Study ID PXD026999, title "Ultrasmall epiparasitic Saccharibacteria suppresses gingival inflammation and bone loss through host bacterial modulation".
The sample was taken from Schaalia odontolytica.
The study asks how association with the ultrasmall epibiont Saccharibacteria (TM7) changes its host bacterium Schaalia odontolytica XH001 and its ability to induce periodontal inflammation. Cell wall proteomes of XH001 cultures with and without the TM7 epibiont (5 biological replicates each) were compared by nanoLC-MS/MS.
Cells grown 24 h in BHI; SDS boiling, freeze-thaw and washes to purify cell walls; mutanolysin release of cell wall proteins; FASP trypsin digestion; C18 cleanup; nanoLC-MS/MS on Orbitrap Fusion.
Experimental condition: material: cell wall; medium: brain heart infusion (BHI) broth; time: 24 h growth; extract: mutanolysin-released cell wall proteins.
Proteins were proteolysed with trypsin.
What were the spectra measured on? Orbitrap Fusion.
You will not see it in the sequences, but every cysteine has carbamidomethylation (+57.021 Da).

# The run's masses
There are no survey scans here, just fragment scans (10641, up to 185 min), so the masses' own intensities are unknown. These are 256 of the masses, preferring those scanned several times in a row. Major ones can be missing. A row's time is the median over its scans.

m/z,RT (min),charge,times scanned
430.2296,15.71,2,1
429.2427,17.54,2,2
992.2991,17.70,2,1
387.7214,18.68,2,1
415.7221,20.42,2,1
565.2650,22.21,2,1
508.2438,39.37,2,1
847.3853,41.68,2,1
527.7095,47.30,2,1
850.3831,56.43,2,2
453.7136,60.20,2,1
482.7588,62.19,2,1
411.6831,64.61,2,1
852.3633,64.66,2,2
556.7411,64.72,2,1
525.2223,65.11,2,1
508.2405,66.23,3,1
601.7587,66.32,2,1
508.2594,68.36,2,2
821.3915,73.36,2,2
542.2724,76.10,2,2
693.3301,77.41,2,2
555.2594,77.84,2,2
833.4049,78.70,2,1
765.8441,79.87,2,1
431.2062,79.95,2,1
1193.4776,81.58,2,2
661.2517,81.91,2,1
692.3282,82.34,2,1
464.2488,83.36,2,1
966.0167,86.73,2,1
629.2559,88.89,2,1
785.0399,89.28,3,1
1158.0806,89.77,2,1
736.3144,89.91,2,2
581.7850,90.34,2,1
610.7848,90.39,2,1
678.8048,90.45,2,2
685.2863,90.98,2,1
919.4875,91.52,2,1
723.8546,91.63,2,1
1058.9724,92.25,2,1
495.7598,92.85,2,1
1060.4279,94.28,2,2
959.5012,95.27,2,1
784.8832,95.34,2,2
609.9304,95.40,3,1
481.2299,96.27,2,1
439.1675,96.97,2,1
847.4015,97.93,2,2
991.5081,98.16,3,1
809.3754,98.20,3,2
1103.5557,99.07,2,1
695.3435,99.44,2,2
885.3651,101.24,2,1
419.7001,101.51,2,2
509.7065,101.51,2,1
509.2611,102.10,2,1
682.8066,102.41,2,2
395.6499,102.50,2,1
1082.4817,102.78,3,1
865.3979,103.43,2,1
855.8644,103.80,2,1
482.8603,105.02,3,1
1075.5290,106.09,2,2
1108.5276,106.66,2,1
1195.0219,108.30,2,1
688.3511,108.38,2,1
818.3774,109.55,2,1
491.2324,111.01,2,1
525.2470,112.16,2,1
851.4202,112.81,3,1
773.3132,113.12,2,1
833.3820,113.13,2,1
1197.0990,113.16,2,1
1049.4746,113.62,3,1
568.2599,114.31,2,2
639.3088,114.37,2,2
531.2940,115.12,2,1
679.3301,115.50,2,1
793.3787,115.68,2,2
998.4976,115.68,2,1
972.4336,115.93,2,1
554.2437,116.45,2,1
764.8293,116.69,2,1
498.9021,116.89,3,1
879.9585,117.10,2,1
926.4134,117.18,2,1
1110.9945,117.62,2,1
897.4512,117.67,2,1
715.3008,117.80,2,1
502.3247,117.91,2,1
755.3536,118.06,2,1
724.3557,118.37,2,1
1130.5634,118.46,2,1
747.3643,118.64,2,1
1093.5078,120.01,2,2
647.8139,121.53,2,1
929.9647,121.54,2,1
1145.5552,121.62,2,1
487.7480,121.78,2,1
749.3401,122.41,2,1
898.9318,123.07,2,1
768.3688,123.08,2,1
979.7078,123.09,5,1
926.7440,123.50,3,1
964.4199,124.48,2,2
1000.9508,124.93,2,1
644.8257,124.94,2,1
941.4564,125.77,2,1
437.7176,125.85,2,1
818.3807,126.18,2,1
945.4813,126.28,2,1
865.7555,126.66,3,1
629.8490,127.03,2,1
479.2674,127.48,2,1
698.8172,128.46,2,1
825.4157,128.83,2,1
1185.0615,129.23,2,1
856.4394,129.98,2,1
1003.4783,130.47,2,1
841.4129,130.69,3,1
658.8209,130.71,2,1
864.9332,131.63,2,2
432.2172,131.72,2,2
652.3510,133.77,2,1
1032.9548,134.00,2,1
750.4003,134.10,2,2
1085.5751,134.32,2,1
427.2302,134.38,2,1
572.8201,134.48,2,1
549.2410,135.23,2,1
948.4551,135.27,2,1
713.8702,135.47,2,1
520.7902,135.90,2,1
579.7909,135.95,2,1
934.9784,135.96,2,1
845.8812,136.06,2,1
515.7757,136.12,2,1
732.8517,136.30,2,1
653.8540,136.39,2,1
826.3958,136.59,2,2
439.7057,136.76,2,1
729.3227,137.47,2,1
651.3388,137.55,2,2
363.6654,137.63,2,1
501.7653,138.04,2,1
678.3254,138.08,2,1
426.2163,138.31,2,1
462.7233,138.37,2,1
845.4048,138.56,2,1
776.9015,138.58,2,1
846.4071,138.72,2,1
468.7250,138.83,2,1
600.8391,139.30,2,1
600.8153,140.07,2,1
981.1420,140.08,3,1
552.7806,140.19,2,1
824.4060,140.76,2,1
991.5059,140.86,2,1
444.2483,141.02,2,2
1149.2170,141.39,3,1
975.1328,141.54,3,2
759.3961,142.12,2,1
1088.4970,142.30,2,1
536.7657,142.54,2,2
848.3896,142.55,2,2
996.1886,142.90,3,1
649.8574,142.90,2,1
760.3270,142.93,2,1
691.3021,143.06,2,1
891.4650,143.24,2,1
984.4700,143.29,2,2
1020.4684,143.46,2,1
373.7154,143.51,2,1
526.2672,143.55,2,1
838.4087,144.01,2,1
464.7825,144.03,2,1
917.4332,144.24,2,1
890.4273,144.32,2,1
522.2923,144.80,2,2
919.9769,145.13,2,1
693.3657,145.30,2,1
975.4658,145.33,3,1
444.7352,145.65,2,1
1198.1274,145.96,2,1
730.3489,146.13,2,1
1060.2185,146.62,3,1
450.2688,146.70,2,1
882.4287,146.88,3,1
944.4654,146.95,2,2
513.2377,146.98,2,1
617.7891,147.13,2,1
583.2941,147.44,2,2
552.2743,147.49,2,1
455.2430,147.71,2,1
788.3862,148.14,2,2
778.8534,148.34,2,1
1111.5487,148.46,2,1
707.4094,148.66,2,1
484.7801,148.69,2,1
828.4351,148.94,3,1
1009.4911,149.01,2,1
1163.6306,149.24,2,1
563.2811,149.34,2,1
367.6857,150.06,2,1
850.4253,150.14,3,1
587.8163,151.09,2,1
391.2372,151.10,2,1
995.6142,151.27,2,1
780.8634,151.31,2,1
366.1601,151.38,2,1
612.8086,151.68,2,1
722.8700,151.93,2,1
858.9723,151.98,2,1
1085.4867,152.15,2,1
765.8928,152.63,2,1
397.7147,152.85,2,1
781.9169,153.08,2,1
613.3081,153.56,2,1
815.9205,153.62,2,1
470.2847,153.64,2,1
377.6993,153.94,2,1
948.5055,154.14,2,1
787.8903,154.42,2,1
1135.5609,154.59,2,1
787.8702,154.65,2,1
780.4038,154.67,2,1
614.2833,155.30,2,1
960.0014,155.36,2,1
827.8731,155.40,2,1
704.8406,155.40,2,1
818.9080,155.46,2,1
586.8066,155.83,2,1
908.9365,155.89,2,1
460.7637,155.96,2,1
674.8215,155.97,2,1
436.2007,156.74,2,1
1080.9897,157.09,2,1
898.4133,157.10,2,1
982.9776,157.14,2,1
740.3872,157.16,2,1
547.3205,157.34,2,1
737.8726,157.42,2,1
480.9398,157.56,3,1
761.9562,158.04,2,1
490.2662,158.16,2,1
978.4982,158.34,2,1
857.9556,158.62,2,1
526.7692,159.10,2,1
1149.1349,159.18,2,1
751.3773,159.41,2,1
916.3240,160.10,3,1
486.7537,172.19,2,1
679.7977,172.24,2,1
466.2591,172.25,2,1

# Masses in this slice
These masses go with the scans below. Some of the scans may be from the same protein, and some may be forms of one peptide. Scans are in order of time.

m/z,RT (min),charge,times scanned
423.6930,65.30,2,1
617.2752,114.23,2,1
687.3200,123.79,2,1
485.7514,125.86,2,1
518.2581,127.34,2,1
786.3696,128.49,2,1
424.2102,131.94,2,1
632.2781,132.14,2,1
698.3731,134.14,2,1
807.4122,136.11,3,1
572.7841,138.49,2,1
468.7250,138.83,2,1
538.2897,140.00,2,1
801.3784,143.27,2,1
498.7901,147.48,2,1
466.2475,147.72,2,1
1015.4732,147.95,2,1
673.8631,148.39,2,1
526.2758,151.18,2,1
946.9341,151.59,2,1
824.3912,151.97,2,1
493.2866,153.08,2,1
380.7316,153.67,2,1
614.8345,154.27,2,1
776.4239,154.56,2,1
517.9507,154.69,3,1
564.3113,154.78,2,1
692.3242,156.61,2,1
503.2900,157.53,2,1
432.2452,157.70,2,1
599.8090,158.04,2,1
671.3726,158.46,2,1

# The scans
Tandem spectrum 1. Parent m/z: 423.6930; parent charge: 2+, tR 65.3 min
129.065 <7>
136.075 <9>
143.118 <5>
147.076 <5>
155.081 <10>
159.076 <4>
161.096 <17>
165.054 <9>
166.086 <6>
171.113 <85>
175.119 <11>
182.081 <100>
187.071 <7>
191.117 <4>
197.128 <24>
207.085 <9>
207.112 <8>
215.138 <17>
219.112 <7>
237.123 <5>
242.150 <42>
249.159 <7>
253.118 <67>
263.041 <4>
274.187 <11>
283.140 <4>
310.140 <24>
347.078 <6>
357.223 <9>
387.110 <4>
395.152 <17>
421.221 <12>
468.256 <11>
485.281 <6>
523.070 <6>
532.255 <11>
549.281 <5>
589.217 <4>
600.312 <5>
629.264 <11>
ID: [Gln->pyro-Glu]-QADQM[Oxidation]VR
Match confidence: strong, 90%
Peaks accounted for: a2 at 155.081 | y1 at 175.119 | y2 at 274.187 | y3-CH4SO at 357.223 | y3 at 421.221 | y4-CH4SO at 485.281 | y4-NH3 at 532.255 | y4 at 549.281 | y5-CH4SO at 600.312

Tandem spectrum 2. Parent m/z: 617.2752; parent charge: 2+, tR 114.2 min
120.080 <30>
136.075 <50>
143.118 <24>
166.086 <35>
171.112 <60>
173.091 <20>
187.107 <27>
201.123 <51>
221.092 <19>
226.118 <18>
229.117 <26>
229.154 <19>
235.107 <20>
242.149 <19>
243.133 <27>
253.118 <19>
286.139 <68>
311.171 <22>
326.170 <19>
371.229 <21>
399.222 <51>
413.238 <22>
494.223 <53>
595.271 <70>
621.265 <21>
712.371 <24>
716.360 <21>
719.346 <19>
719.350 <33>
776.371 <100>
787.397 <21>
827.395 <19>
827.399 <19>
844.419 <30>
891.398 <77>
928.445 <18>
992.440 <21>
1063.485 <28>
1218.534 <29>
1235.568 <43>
ID: YGTPGYTPSGSF
Match confidence: strong, 90%
Peaks accounted for: imm(F) at 120.080 | imm(Y) at 136.075 | y1 at 166.086 | b2 at 221.092 | y2-H2O at 235.107 | y2 at 253.118 | int TPS at 286.139 | y5 at 494.223 | y6 at 595.271 | b6-H2O at 621.265

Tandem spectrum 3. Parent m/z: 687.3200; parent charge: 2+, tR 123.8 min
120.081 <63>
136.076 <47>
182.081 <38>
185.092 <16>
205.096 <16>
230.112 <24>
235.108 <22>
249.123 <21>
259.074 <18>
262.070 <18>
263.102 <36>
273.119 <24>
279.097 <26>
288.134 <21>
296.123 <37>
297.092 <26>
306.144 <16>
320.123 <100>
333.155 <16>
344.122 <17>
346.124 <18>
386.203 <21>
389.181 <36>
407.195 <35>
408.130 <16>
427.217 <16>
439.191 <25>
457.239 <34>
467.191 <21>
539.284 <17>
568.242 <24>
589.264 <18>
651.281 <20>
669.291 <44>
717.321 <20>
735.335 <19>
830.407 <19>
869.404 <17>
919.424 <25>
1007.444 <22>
ID: ASFTAEQLTENY
Match confidence: strong, 85%
Other candidates: something unlisted (very weak, 15%)
Peaks accounted for: imm(F) at 120.081 | imm(Y) at 136.076 | y1 at 182.081 | y2-NH3 at 279.097 | b3-H2O at 288.134 | y2 at 296.123 | b3 at 306.144 | b4-H2O at 389.181 | b4 at 407.195 | b6-H2O at 589.264 | b7-H2O at 717.321 | b7 at 735.335 | b8-H2O at 830.407

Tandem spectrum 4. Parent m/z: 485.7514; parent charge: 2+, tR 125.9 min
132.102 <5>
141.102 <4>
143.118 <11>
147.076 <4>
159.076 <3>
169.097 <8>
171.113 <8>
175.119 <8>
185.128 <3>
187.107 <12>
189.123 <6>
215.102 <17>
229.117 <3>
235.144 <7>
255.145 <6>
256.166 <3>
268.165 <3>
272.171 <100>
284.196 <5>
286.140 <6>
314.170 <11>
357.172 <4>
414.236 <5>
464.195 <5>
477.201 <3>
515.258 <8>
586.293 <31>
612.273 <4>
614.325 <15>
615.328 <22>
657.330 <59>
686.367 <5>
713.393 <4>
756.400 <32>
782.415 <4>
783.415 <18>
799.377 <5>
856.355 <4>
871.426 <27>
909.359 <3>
ID: VDVAAQDPR
Match confidence: very strong, 99%
Peaks accounted for: int VA-CO at 143.118 | int VA at 171.113 | y1 at 175.119 | a2 at 187.107 | b2 at 215.102 | y2-NH3 at 255.145 | y2 at 272.171 | int DVA at 286.140 | b3 at 314.170 | y4 at 515.258 | y5 at 586.293 | y6 at 657.330 | y7 at 756.400 | y8 at 871.426

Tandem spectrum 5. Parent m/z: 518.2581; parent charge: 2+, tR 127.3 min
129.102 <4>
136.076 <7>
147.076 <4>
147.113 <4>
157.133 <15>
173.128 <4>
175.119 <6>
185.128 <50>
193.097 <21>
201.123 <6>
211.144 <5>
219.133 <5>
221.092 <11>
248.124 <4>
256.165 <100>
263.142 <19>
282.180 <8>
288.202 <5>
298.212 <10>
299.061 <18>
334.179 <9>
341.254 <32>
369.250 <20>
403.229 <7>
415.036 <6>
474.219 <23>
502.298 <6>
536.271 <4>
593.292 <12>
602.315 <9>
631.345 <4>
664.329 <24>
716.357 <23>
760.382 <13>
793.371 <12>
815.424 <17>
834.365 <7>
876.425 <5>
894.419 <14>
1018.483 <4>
ID: GYVNKPETQ
Match confidence: very strong, 99%
Peaks accounted for: imm(Y) at 136.076 | y1 at 147.076 | a2 at 193.097 | b2 at 221.092 | y2 at 248.124 | y4 at 474.219 | y5 at 602.315 | y6 at 716.357 | y7 at 815.424

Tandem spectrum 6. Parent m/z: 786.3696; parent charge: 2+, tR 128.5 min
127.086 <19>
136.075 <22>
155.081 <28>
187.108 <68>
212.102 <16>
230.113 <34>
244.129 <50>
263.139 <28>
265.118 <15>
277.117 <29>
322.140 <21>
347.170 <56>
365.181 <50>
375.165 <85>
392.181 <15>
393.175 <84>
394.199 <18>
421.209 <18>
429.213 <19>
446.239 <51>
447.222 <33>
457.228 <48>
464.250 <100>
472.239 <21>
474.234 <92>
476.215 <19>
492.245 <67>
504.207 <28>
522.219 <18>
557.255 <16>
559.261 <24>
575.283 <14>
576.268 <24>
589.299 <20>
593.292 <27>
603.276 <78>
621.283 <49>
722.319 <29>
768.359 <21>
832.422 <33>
ID: YGTPGYTPSGSFIGPA
Match confidence: strong, 85%
Other candidates: something unlisted (very weak, 15%)
Peaks accounted for: imm(Y) at 136.075 | y2 at 187.108 | y3 at 244.129 | b3 at 322.140 | b5 at 476.215 | b7-H2O at 722.319 | y9 at 832.422

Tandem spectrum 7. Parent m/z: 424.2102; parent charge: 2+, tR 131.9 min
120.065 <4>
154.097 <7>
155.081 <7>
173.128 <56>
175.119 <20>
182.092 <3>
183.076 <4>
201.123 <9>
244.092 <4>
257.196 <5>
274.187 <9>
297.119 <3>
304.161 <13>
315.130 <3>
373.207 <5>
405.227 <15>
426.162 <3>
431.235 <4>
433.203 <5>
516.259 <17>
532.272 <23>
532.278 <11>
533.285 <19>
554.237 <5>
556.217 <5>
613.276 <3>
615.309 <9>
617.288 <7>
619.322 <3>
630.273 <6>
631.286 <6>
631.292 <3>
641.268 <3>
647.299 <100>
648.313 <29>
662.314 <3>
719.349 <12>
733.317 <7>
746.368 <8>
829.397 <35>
ID: QADQMVR
Match confidence: very strong, 99%
Peaks accounted for: y1 at 175.119 | b2-H2O at 182.092 | b2-NH3 at 183.076 | y2 at 274.187 | b3-H2O at 297.119 | b3 at 315.130 | y3 at 405.227 | b4-NH3 at 426.162 | y4-NH3 at 516.259 | y4 at 533.285 | b5-H2O at 556.217 | y5-NH3 at 631.286 | y5 at 648.313 | y6 at 719.349

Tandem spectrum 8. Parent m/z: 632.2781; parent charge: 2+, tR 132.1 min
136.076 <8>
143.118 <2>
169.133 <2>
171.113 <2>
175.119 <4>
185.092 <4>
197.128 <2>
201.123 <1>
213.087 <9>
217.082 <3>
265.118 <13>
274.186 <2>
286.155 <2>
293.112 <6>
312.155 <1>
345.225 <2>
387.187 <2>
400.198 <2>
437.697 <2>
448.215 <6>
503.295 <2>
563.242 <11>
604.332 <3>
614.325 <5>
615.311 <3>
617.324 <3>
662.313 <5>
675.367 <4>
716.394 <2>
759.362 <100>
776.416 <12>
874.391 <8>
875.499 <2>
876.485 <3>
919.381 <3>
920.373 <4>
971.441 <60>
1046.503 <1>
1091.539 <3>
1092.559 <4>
ID: YEPDPVDASDR
Match confidence: very strong, 99%
Peaks accounted for: imm(Y) at 136.076 | int PV-CO at 169.133 | y1 at 175.119 | int PD-CO at 185.092 | int PV at 197.128 | int PD at 213.087 | a2 at 265.118 | b2 at 293.112 | int DPV at 312.155 | y8^2+ at 437.697 | y4 at 448.215 | y5 at 563.242 | y6 at 662.313 | y7 at 759.362 | y8 at 874.391 | y9 at 971.441

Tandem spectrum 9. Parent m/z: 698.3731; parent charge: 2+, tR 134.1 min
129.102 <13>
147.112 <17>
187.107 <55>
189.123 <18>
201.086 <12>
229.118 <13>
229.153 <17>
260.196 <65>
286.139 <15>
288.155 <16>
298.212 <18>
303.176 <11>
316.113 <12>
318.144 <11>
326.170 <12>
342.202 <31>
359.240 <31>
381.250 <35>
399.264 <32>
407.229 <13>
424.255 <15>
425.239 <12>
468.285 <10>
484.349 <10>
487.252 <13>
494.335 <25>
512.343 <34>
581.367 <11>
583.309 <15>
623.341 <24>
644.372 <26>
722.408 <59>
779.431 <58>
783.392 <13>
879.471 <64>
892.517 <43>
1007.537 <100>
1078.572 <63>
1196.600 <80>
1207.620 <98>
ID: VPLDPTVGIDAEVA
Match confidence: very strong, 99%
Peaks accounted for: y2 at 189.123 | int GID at 286.139 | int DAE at 316.113 | int PLD at 326.170 | b4-H2O at 407.229 | b4 at 425.239 | int PTVGI at 468.285 | int PTVGID at 583.309 | b6 at 623.341 | b7 at 722.408 | b8 at 779.431 | b9 at 892.517 | b10 at 1007.537 | b11 at 1078.572 | b12 at 1207.620

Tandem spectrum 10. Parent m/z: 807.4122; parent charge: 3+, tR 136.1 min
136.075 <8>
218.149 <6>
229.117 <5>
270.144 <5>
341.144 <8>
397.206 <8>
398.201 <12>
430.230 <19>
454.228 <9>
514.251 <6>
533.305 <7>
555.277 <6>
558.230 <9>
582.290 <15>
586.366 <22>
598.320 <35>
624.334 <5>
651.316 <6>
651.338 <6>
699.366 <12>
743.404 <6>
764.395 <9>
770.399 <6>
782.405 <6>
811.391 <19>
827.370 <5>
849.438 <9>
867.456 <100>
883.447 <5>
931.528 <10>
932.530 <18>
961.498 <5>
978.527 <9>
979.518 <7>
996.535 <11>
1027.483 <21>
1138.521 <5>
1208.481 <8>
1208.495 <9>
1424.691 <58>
ID: ITPENIQSIPTAQCPATPAPDAK
Match confidence: strong, 90%
Peaks accounted for: y2 at 218.149 | int PTA at 270.144 | int PEN at 341.144 | int PTAQ at 398.201 | y4 at 430.230 | int PENI at 454.228 | y10^2+ at 514.251 | b5 at 555.277 | int PTAQC at 558.230 | int PENIQ at 582.290 | y6 at 598.320 | b6-NH3 at 651.338 | y7 at 699.366 | y8 at 770.399 | y9-H2O at 849.438 | y9 at 867.456 | b8 at 883.447 | b9-H2O at 978.527 | b9-NH3 at 979.518 | b9 at 996.535 | y10 at 1027.483 | y11-NH3 at 1138.521 | y14 at 1424.691

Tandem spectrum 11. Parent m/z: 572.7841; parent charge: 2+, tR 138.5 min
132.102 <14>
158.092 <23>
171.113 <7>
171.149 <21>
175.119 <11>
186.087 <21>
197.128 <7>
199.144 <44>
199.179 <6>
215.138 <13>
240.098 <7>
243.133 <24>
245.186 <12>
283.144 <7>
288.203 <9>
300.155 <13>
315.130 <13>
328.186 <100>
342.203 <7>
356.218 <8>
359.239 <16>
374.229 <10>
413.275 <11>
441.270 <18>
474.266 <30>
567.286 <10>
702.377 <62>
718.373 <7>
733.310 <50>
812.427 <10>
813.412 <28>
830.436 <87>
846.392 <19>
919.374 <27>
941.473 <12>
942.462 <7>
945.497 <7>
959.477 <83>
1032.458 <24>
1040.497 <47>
ID: NAEQEVDLAR
Match confidence: very strong, 99%
Peaks accounted for: a2 at 158.092 | y1 at 175.119 | b2 at 186.087 | int DLA at 300.155 | b3 at 315.130 | int VDL at 328.186 | y3 at 359.239 | y4 at 474.266 | y6 at 702.377 | y7-H2O at 812.427 | y7-NH3 at 813.412 | y7 at 830.436 | y8-H2O at 941.473 | y8 at 959.477

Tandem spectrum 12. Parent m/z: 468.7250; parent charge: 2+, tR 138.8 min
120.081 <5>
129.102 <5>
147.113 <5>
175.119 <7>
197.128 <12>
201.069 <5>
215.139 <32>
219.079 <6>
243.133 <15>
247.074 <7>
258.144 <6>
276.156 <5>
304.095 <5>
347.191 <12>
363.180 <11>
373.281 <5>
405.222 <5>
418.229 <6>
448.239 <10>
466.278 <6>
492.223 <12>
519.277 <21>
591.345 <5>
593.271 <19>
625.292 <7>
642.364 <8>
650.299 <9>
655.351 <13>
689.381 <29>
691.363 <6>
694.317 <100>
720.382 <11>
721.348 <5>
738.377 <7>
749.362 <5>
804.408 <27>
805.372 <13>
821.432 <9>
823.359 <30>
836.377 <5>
ID: ELDMTAEK
Match confidence: moderate, 75%
Other candidates: something unlisted (very weak, 25%)
Peaks accounted for: y1-H2O at 129.102 | y1 at 147.113 | a2 at 215.139 | b2 at 243.133 | y2-H2O at 258.144 | y2 at 276.156 | y3 at 347.191 | y4 at 448.239

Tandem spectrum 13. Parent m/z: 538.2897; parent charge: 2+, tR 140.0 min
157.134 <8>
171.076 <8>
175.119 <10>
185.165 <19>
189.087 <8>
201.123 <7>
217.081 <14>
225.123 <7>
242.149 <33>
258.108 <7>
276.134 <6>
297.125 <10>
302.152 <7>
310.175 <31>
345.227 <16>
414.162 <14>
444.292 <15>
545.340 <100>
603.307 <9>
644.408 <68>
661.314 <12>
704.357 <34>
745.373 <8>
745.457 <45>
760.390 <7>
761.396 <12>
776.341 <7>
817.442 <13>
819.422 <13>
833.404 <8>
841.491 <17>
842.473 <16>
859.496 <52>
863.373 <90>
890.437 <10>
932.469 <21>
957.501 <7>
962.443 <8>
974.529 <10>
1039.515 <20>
ID: TDNTVTVGLR
Match confidence: very strong, 99%
Peaks accounted for: y1 at 175.119 | a2 at 189.087 | int TV at 201.123 | b2 at 217.081 | y3 at 345.227 | b4-H2O at 414.162 | y4 at 444.292 | y5 at 545.340 | y6 at 644.408 | y7 at 745.457 | y8-H2O at 841.491 | y8-NH3 at 842.473 | y8 at 859.496 | y9-NH3 at 957.501 | y9 at 974.529

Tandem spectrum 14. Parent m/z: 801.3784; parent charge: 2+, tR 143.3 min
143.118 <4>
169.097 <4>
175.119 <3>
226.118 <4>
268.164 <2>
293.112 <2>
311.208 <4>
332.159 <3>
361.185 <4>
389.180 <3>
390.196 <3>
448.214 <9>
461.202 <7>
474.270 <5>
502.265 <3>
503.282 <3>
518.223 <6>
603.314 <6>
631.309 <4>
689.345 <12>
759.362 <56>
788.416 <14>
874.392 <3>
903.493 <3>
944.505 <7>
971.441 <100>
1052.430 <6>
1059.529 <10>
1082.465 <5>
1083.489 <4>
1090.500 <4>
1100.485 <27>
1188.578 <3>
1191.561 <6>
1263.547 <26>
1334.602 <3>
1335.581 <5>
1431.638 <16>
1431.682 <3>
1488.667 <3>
Against scan 8, the neutral mass is about 338.20 Da heavier. Shared peaks include scan 8's y1, y4, y7, y8 and y9. Shifted by that mass: scan 8's b2 to 631.309 (b6 here).
ID: IGPAYEPDPVDASDR
Match confidence: very strong, 99%
Peaks accounted for: a2 at 143.118 | int PA at 169.097 | y1 at 175.119 | int GPA at 226.118 | b3 at 268.164 | int YE at 293.112 | int PAY at 332.159 | int GPAY at 389.180 | y4 at 448.214 | int PAYE at 461.202 | a5 at 474.270 | b5 at 502.265 | a6 at 603.314 | b6 at 631.309 | y7 at 759.362 | y8 at 874.392 | y9 at 971.441 | y10-H2O at 1082.465 | y10 at 1100.485 | y11 at 1263.547 | y13 at 1431.638 | y14 at 1488.667

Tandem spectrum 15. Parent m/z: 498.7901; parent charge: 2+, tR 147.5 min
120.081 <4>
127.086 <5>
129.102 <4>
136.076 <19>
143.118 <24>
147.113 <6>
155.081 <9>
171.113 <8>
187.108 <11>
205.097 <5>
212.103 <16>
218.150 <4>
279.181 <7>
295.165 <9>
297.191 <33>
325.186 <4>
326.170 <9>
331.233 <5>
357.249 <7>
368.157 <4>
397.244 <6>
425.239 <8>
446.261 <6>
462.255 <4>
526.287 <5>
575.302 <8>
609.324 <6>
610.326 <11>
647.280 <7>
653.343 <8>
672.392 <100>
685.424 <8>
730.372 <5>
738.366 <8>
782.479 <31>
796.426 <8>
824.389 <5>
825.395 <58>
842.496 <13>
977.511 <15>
ID: GPGIPLDVTK
Match confidence: very strong, 99%
Peaks accounted for: a2 at 127.086 | y1-H2O at 129.102 | y1 at 147.113 | b2 at 155.081 | b3 at 212.103 | a4 at 297.191 | b4 at 325.186 | int PLD at 326.170 | int PLDV at 425.239 | y4 at 462.255 | int PLDVT at 526.287 | y6 at 672.392 | y8 at 842.496

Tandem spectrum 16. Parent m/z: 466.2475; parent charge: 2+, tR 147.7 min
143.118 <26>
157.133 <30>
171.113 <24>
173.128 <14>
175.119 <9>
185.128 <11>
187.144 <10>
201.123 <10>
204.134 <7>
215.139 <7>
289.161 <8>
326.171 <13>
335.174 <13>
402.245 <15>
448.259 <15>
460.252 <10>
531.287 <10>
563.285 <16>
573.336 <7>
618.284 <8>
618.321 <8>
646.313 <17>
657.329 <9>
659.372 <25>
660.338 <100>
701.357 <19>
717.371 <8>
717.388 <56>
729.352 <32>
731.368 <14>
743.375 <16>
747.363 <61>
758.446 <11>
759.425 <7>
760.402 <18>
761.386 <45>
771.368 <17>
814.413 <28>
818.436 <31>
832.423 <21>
ID: VATPDLMGK
Match confidence: very strong, 99%
Peaks accounted for: a2 at 143.118 | b2 at 171.113 | y2 at 204.134 | int PDL at 326.171 | y3 at 335.174 | y4 at 448.259 | y5 at 563.285 | y6 at 660.338 | y7-H2O at 743.375 | y7 at 761.386 | y8-H2O at 814.413 | y8 at 832.423

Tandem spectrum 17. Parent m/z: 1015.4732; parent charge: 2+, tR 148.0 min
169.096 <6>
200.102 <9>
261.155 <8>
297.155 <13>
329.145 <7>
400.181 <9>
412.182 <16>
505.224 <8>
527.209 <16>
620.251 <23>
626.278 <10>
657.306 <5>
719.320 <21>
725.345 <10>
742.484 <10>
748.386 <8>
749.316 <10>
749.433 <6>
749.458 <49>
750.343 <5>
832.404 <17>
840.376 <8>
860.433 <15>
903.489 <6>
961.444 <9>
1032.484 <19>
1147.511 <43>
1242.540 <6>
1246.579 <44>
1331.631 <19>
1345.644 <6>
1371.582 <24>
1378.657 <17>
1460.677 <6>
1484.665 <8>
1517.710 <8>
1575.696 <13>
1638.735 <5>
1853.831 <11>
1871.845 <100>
ID: AQEAIDAGADEVGGDELIEK
Match confidence: strong, 90%
Peaks accounted for: b2 at 200.102 | b3 at 329.145 | b4 at 400.181 | y13-H2O^2+ at 657.306 | y15-H2O^2+ at 750.343 | y8 at 860.433 | y13 at 1331.631

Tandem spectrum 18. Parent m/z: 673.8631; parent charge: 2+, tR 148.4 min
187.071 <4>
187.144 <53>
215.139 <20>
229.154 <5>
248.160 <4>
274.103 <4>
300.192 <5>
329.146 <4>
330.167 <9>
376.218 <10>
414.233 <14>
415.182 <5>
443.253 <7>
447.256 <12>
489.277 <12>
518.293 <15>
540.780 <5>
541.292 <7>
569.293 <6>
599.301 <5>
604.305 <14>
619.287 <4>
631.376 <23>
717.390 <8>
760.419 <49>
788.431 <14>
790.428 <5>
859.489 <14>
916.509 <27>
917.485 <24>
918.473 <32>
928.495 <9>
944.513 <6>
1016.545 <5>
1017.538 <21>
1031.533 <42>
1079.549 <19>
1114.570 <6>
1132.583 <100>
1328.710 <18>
ID: TLTDGVELAAGATK
Match confidence: very strong, 99%
Peaks accounted for: a2 at 187.144 | b2 at 215.139 | y2 at 248.160 | int TDG at 274.103 | int LTD at 330.167 | y4 at 376.218 | y5 at 447.256 | y6 at 518.293 | b6-H2O at 569.293 | y7 at 631.376 | y8 at 760.419 | y9 at 859.489 | y10 at 916.509 | y11 at 1031.533 | y12-H2O at 1114.570 | y12 at 1132.583

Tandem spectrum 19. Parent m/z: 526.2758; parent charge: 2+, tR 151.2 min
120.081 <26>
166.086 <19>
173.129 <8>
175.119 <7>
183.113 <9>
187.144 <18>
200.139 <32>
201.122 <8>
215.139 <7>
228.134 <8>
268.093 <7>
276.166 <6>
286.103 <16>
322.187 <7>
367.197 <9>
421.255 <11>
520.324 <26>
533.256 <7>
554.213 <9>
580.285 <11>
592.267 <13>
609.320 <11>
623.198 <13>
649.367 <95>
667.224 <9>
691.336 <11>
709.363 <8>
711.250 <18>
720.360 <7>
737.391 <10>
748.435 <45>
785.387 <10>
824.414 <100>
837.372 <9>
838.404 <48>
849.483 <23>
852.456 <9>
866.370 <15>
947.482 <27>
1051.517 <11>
ID: DSTVEVVFR
Match confidence: very strong, 99%
Peaks accounted for: imm(F) at 120.081 | y1 at 175.119 | b3-H2O at 286.103 | y2 at 322.187 | y3 at 421.255 | y4 at 520.324 | y5 at 649.367 | y6 at 748.435 | y7 at 849.483

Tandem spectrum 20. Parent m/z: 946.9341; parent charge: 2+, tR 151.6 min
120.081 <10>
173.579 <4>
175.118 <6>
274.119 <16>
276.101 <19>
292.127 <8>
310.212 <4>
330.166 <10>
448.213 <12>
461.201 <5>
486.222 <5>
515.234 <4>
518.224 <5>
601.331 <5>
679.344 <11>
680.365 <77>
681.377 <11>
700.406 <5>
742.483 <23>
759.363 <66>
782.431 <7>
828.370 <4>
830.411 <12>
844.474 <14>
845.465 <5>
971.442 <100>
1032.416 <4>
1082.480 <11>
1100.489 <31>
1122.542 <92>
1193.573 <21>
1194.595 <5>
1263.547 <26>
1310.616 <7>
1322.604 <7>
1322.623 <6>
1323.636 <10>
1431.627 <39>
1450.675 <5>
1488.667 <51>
Compared with scan 14, this peptide measures about 291.11 Da heavier. Recurring here: that scan's y1, y4, y7, y9, y10, y11, y13 and y14.
ID: GSFIGPAYEPDPVDASDR
Match confidence: very strong, 99%
Peaks accounted for: imm(F) at 120.081 | y1 at 175.118 | b3-H2O at 274.119 | b3 at 292.127 | y4 at 448.213 | int PAYE at 461.201 | y9^2+ at 486.222 | y7 at 759.363 | y9 at 971.442 | y10-H2O at 1082.480 | y10 at 1100.489 | y11 at 1263.547 | y13 at 1431.627 | y14 at 1488.667

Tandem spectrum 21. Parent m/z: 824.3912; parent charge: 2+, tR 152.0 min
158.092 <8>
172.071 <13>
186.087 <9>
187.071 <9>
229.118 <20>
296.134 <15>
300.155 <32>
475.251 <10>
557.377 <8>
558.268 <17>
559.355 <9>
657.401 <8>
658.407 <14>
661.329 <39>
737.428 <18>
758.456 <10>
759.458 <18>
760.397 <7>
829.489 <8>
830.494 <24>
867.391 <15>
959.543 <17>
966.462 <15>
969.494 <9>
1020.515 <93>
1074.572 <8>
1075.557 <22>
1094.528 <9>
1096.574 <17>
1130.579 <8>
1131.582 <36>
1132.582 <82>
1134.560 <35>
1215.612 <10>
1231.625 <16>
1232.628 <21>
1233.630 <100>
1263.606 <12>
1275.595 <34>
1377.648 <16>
ID: GNVNENPYVWDNVK
Match confidence: very strong, 99%
Peaks accounted for: b2 at 172.071 | y4 at 475.251 | y5 at 661.329 | y6 at 760.397 | y8 at 1020.515 | y9 at 1134.560 | y10 at 1263.606 | y11 at 1377.648

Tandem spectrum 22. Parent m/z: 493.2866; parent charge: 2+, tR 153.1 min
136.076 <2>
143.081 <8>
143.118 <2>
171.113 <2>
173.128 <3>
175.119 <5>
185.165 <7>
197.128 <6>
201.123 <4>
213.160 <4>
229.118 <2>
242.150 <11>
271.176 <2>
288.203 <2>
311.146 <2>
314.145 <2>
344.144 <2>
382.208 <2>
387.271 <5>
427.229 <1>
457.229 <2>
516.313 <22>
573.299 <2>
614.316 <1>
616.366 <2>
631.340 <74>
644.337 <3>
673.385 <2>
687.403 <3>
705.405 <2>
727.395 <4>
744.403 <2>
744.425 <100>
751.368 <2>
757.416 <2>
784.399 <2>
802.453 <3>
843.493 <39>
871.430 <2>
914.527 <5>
ID: AAVLDEVLR
Match confidence: very strong, 99%
Peaks accounted for: b2 at 143.081 | int AV-CO at 143.118 | int AV at 171.113 | y1 at 175.119 | int VL-CO at 185.165 | int LD-CO at 201.123 | int VL at 213.160 | int LD at 229.118 | b3 at 242.150 | y2-NH3 at 271.176 | y2 at 288.203 | int DEV at 344.144 | y3 at 387.271 | int VLDE at 457.229 | y4 at 516.313 | y5-NH3 at 614.316 | y5 at 631.340 | y6-NH3 at 727.395 | y6 at 744.425 | y7 at 843.493 | y8 at 914.527

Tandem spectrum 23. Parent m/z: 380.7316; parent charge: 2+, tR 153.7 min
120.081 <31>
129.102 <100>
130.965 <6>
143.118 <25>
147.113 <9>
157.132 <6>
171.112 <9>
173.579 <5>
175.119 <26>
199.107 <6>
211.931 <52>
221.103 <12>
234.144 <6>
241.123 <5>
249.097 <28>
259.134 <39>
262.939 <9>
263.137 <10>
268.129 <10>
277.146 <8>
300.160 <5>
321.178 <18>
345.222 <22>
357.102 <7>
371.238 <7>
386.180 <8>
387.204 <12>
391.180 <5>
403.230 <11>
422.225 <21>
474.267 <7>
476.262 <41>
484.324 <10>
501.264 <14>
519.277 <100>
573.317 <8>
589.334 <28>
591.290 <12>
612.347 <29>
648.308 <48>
ID: LKPTSSK
Match confidence: strong, 90%
Peaks accounted for: y1-H2O at 129.102 | y1 at 147.113 | y2 at 234.144 | y3 at 321.178 | y4 at 422.225 | y5-H2O at 501.264 | y5 at 519.277

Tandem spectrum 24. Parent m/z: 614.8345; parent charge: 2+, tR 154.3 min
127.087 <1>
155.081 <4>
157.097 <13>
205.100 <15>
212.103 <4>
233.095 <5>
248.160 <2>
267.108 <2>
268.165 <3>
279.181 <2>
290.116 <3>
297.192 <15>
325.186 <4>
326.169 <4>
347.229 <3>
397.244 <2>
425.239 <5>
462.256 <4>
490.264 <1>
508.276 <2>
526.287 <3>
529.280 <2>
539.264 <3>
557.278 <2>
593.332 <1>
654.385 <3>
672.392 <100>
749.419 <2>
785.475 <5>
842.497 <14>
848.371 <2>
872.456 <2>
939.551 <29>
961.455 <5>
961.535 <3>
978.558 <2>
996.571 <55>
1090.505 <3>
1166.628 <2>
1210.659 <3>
Relative to scan 15, the neutral mass is about 232.09 Da heavier. Recurring here: that scan's y4, y6 and y8. Shifted by that mass: scan 15's b4 to 557.278 (b6 here).
ID: TMGPGIPLDVTK
Match confidence: very strong, 99%
Peaks accounted for: int GP-CO at 127.087 | int GP at 155.081 | a2 at 205.100 | int GPG at 212.103 | b2 at 233.095 | y2 at 248.160 | int PGI at 268.165 | b3 at 290.116 | int GPGI at 325.186 | int PLD at 326.169 | y3 at 347.229 | int PLDV at 425.239 | y4 at 462.256 | int PLDVT at 526.287 | a6 at 529.280 | b6-H2O at 539.264 | b6 at 557.278 | int PGIPLD at 593.332 | y6-H2O at 654.385 | y6 at 672.392 | y7 at 785.475 | y8 at 842.497 | y9 at 939.551 | y10-H2O at 978.558 | y10 at 996.571

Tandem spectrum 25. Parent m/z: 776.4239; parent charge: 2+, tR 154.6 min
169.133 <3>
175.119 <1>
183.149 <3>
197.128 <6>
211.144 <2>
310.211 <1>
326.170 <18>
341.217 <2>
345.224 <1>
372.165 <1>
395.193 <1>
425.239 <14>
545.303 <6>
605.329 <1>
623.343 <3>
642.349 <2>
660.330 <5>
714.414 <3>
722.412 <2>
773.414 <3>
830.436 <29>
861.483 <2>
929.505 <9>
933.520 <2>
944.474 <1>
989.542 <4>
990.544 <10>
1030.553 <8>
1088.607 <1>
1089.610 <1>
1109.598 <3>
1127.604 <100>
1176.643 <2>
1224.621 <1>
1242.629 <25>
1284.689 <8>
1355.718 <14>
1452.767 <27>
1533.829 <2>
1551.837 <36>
Against scan 9, this peptide measures about 156.10 Da heavier. The peaks in common include that scan's b4, b6 and b7. Shifted by that mass: scan 9's y2 to 345.224 (y3 here).
ID: VPLDPTVGIDAEVAR
Match confidence: very strong, 99%
Peaks accounted for: a2 at 169.133 | y1 at 175.119 | int PL-CO at 183.149 | b2 at 197.128 | int PL at 211.144 | b3 at 310.211 | int PLD at 326.170 | y3 at 345.224 | b4 at 425.239 | y5 at 545.303 | b6-H2O at 605.329 | b6 at 623.343 | y6 at 660.330 | b7 at 722.412 | y7 at 773.414 | y8 at 830.436 | y9 at 929.505 | y10 at 1030.553 | y11-H2O at 1109.598 | y11 at 1127.604 | y12-H2O at 1224.621 | y12 at 1242.629 | y13 at 1355.718 | y14 at 1452.767 | p at 1551.837

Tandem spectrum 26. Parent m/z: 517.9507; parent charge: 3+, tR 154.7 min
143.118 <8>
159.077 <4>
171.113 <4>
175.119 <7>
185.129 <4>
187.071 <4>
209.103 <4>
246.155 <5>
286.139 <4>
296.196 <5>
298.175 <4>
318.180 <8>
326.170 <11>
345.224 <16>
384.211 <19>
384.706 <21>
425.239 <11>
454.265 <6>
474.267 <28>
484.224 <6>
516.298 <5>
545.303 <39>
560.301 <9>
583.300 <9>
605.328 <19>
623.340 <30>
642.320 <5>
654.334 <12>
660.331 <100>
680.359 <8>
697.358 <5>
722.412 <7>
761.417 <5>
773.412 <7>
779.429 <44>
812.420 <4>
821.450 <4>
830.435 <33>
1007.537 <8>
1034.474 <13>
The same neutral mass as scan 25, at another charge and at about the same time. Recurring here: that scan's b6, b7, y1, y3, y5, y6, y7 and y8.
ID: VPLDPTVGIDAEVAR
Match confidence: very strong, 98%
Peaks accounted for: int GI-CO at 143.118 | int DA-CO at 159.077 | int GI at 171.113 | y1 at 175.119 | int DA at 187.071 | y2 at 246.155 | int GID at 286.139 | int PTV at 298.175 | int PLD at 326.170 | y3 at 345.224 | b4 at 425.239 | y4 at 474.267 | y5 at 545.303 | b6-H2O at 605.328 | b6 at 623.340 | y6-H2O at 642.320 | y6 at 660.331 | b7 at 722.412 | b8-H2O at 761.417 | y7 at 773.412 | b8 at 779.429 | y8-H2O at 812.420 | y8 at 830.435 | b10 at 1007.537

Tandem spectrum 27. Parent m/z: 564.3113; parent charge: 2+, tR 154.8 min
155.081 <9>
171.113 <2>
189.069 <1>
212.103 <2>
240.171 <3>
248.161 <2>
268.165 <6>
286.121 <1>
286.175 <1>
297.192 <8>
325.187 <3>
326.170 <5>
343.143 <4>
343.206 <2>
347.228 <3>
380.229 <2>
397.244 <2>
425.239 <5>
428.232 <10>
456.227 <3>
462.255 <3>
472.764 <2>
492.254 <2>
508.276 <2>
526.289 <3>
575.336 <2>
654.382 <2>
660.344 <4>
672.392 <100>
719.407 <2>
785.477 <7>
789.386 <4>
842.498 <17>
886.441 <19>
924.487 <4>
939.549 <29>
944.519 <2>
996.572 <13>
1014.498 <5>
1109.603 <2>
Relative to scan 24, the neutral mass is about 101.05 Da lighter. Recurring here: that scan's y2, y3, y4, y6, y7, y8, y9 and y10. Shifted by that mass: that scan's b3 to 189.069 (b2 here), b6 to 456.227 (b5 here).
ID: MGPGIPLDVTK
Match confidence: very strong, 99%
Peaks accounted for: int GP at 155.081 | int GI at 171.113 | b2 at 189.069 | int GPG at 212.103 | y2 at 248.161 | int PGI at 268.165 | b3 at 286.121 | int GPGI at 325.187 | int PLD at 326.170 | b4 at 343.143 | y3 at 347.228 | int PLDV at 425.239 | a5 at 428.232 | b5 at 456.227 | y4 at 462.255 | int PLDVT at 526.289 | y5 at 575.336 | y6-H2O at 654.382 | y6 at 672.392 | y7 at 785.477 | y8 at 842.498 | y9 at 939.549 | y10 at 996.572

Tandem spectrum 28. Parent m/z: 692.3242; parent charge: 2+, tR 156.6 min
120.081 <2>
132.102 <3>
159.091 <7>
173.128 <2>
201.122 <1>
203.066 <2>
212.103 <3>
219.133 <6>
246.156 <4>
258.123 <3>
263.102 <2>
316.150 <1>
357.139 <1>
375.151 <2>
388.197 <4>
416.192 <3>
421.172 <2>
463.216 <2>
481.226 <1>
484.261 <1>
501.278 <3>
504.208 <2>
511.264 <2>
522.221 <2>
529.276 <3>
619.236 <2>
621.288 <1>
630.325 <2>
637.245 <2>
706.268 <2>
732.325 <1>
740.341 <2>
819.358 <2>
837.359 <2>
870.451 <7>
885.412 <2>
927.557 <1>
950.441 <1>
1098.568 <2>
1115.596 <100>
ID: GTAWLDTGTFDSL
Match confidence: very strong, 99%
Peaks accounted for: imm(F) at 120.081 | y1 at 132.102 | imm(W) at 159.091 | y2-H2O at 201.122 | b3-H2O at 212.103 | y2 at 219.133 | y3-H2O at 316.150 | int DTGT at 375.151 | a4 at 388.197 | b4 at 416.192 | int GTFD at 421.172 | y4-H2O at 463.216 | y4 at 481.226 | a5 at 501.278 | b5-H2O at 511.264 | b5 at 529.276 | y6-H2O at 621.288 | y7 at 740.341 | y8-H2O at 837.359 | b9-H2O at 885.412 | y9-H2O at 950.441

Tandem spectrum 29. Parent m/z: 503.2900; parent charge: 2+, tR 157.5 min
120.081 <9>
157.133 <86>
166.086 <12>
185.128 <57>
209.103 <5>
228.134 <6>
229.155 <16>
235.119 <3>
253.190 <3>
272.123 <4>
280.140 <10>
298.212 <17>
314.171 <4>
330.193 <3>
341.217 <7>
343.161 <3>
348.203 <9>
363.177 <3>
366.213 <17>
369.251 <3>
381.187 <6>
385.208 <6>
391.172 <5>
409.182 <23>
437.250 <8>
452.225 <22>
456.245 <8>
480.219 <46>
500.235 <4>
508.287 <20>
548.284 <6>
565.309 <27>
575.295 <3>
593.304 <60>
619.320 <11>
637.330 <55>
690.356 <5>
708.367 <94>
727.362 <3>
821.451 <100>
ID: AILAEAAHPL
Match confidence: very strong, 99%
Peaks accounted for: a2 at 157.133 | b2 at 185.128 | int AH at 209.103 | y2 at 229.155 | int HP at 235.119 | int AEA at 272.123 | int AAH at 280.140 | b3 at 298.212 | int LAE at 314.171 | int AEAA at 343.161 | y3-H2O at 348.203 | y3 at 366.213 | b4 at 369.251 | int LAEA at 385.208 | int EAAH at 409.182 | y4 at 437.250 | y5 at 508.287 | y6-H2O at 619.320 | y6 at 637.330 | y7-H2O at 690.356 | y7 at 708.367 | y8 at 821.451

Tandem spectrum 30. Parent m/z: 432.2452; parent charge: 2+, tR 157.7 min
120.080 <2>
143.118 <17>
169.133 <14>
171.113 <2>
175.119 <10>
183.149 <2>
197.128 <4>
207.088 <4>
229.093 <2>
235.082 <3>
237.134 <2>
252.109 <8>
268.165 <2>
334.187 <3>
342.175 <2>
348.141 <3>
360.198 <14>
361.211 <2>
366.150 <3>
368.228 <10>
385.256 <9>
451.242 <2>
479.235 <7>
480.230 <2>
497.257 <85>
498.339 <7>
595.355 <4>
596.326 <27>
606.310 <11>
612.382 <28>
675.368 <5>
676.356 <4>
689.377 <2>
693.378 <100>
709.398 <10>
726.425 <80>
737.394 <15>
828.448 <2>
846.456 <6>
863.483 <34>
ID: HNNLPIR
Match confidence: very strong, 99%
Peaks accounted for: y1 at 175.119 | b2-NH3 at 235.082 | b2 at 252.109 | int NNL at 342.175 | b3-H2O at 348.141 | b3 at 366.150 | y3-NH3 at 368.228 | y3 at 385.256 | a4 at 451.242 | b4 at 479.235 | y4 at 498.339 | y5-NH3 at 595.355 | y5 at 612.382 | b6 at 689.377 | y6-NH3 at 709.398 | y6 at 726.425 | p at 863.483

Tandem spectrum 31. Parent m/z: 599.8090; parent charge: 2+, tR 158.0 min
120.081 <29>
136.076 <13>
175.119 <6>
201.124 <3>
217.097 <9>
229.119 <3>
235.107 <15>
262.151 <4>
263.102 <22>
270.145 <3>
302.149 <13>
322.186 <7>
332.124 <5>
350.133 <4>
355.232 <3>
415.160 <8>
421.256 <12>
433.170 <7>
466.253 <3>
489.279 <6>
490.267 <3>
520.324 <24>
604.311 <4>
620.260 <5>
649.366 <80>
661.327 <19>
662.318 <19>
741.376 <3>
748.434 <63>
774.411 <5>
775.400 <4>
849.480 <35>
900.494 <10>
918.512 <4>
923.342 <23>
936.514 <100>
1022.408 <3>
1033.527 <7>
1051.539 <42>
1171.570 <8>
Against scan 19, the neutral mass is about 147.07 Da heavier. Shared peaks include that scan's y1, y2, y3, y4, y5, y6 and y7.
ID: FDSTVEVVFR
Match confidence: very strong, 99%
Peaks accounted for: imm(F) at 120.081 | y1 at 175.119 | int TV at 201.124 | int VE at 229.119 | a2 at 235.107 | b2 at 263.102 | y2 at 322.186 | b3-H2O at 332.124 | b3 at 350.133 | y3 at 421.256 | b4-H2O at 433.170 | y4 at 520.324 | y5 at 649.366 | y6 at 748.434 | y7 at 849.480 | y8 at 936.514 | y9-H2O at 1033.527 | y9 at 1051.539

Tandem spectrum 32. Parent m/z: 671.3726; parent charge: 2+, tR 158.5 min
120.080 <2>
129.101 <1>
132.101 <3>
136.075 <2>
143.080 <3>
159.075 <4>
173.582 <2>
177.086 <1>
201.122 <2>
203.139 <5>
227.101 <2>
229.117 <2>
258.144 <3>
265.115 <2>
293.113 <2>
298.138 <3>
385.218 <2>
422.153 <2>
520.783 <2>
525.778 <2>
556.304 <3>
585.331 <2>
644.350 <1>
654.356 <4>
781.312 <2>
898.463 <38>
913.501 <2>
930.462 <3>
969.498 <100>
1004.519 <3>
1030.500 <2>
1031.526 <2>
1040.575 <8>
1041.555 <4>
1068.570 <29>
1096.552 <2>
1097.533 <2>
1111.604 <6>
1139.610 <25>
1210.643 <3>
ID: RIDLSSPEAVAAL
Match confidence: very strong, 99%
Peaks accounted for: y1 at 132.101 | int AA at 143.080 | int LS at 201.122 | y2 at 203.139 | int PE at 227.101 | int ID at 229.117 | int PEA at 298.138 | b3 at 385.218 | b10-H2O^2+ at 525.778 | b5 at 585.331 | b6-H2O at 654.356 | b8 at 898.463 | b9 at 969.498 | a10 at 1040.575 | b10 at 1068.570 | a11 at 1111.604 | b11 at 1139.610 | b12 at 1210.643

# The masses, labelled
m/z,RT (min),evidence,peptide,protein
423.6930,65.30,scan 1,[Gln->pyro-Glu]-QADQM[Oxidation]VR,rplA
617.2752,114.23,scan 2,YGTPGYTPSGSF,Collagen-binding protein (A0A0V8RZP8)
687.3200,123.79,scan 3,ASFTAEQLTENY,rplA
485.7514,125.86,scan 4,VDVAAQDPR,sucC
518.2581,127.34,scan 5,GYVNKPETQ,Collagen-binding protein (A0A0V8RZP8)
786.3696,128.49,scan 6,YGTPGYTPSGSFIGPA,Collagen-binding protein (A0A0V8RZP8)
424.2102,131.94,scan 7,QADQMVR,rplA
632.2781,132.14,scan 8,YEPDPVDASDR,Collagen-binding protein (A0A0V8RZP8)
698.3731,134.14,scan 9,VPLDPTVGIDAEVA,sucC
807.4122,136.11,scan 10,ITPENIQSIPTAQCPATPAPDAK,Collagen-binding protein (A0A0V8RZP8)
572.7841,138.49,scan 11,NAEQEVDLAR,sigA
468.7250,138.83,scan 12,ELDMTAEK (uncertain),"sigA, if the peptide is right"
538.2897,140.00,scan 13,TDNTVTVGLR,ileS
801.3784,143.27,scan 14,IGPAYEPDPVDASDR,Collagen-binding protein (A0A0V8RZP8)
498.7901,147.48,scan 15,GPGIPLDVTK,rplA
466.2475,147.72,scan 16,VATPDLMGK,rplA
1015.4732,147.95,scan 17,AQEAIDAGADEVGGDELIEK,rplA
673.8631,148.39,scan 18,TLTDGVELAAGATK,Collagen-binding protein (A0A0V8RZP8)
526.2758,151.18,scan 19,DSTVEVVFR,rplA
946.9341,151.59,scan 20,GSFIGPAYEPDPVDASDR,Collagen-binding protein (A0A0V8RZP8)
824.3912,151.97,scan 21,GNVNENPYVWDNVK,Collagen-binding protein (A0A0V8RZP8)
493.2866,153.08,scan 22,AAVLDEVLR,rplA
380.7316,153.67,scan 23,LKPTSSK,rplA
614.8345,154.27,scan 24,TMGPGIPLDVTK,rplA
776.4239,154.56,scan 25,VPLDPTVGIDAEVAR,sucC
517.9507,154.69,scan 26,VPLDPTVGIDAEVAR,sucC
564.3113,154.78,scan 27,MGPGIPLDVTK,rplA
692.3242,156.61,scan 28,GTAWLDTGTFDSL,rfbA
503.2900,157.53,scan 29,AILAEAAHPL,sucC
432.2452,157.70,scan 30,HNNLPIR,Collagen-binding protein (A0A0V8RZP8)
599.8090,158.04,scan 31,FDSTVEVVFR,rplA
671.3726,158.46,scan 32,RIDLSSPEAVAAL,ileS

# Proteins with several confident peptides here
- Scans 1, 3, 7, 15, 16, 17, 19, 22, 23, 24, 27 and 31: 11 peptides of Large ribosomal subunit protein uL1 (rplA, A0A857AAS6). These scans cover residues 38-47, 54-60, 84-103, 115-123, 178-205 and 217-228 of its 235 residues.
- Scans 2, 5, 6, 8, 10, 14, 18, 20, 21 and 30: 10 peptides of Collagen-binding protein (APY09_03360, A0A0V8RZP8). These scans cover residues 197-203, 296-322, 325-333, 385-398, 432-454 and 721-734 of its 1002 residues.
- Scans 4, 9, 25, 26 and 29: 4 peptides of Succinate--CoA ligase [ADP-forming] subunit beta (sucC, A0A0V8RS27). These scans cover residues 143-157, 229-237 and 362-371 of its 395 residues.
- Scans 13 and 32: 2 peptides of Isoleucine--tRNA ligase (ileS, A0A0V8RRC0). These scans cover residues 222-231 and 733-745 of its 1091 residues.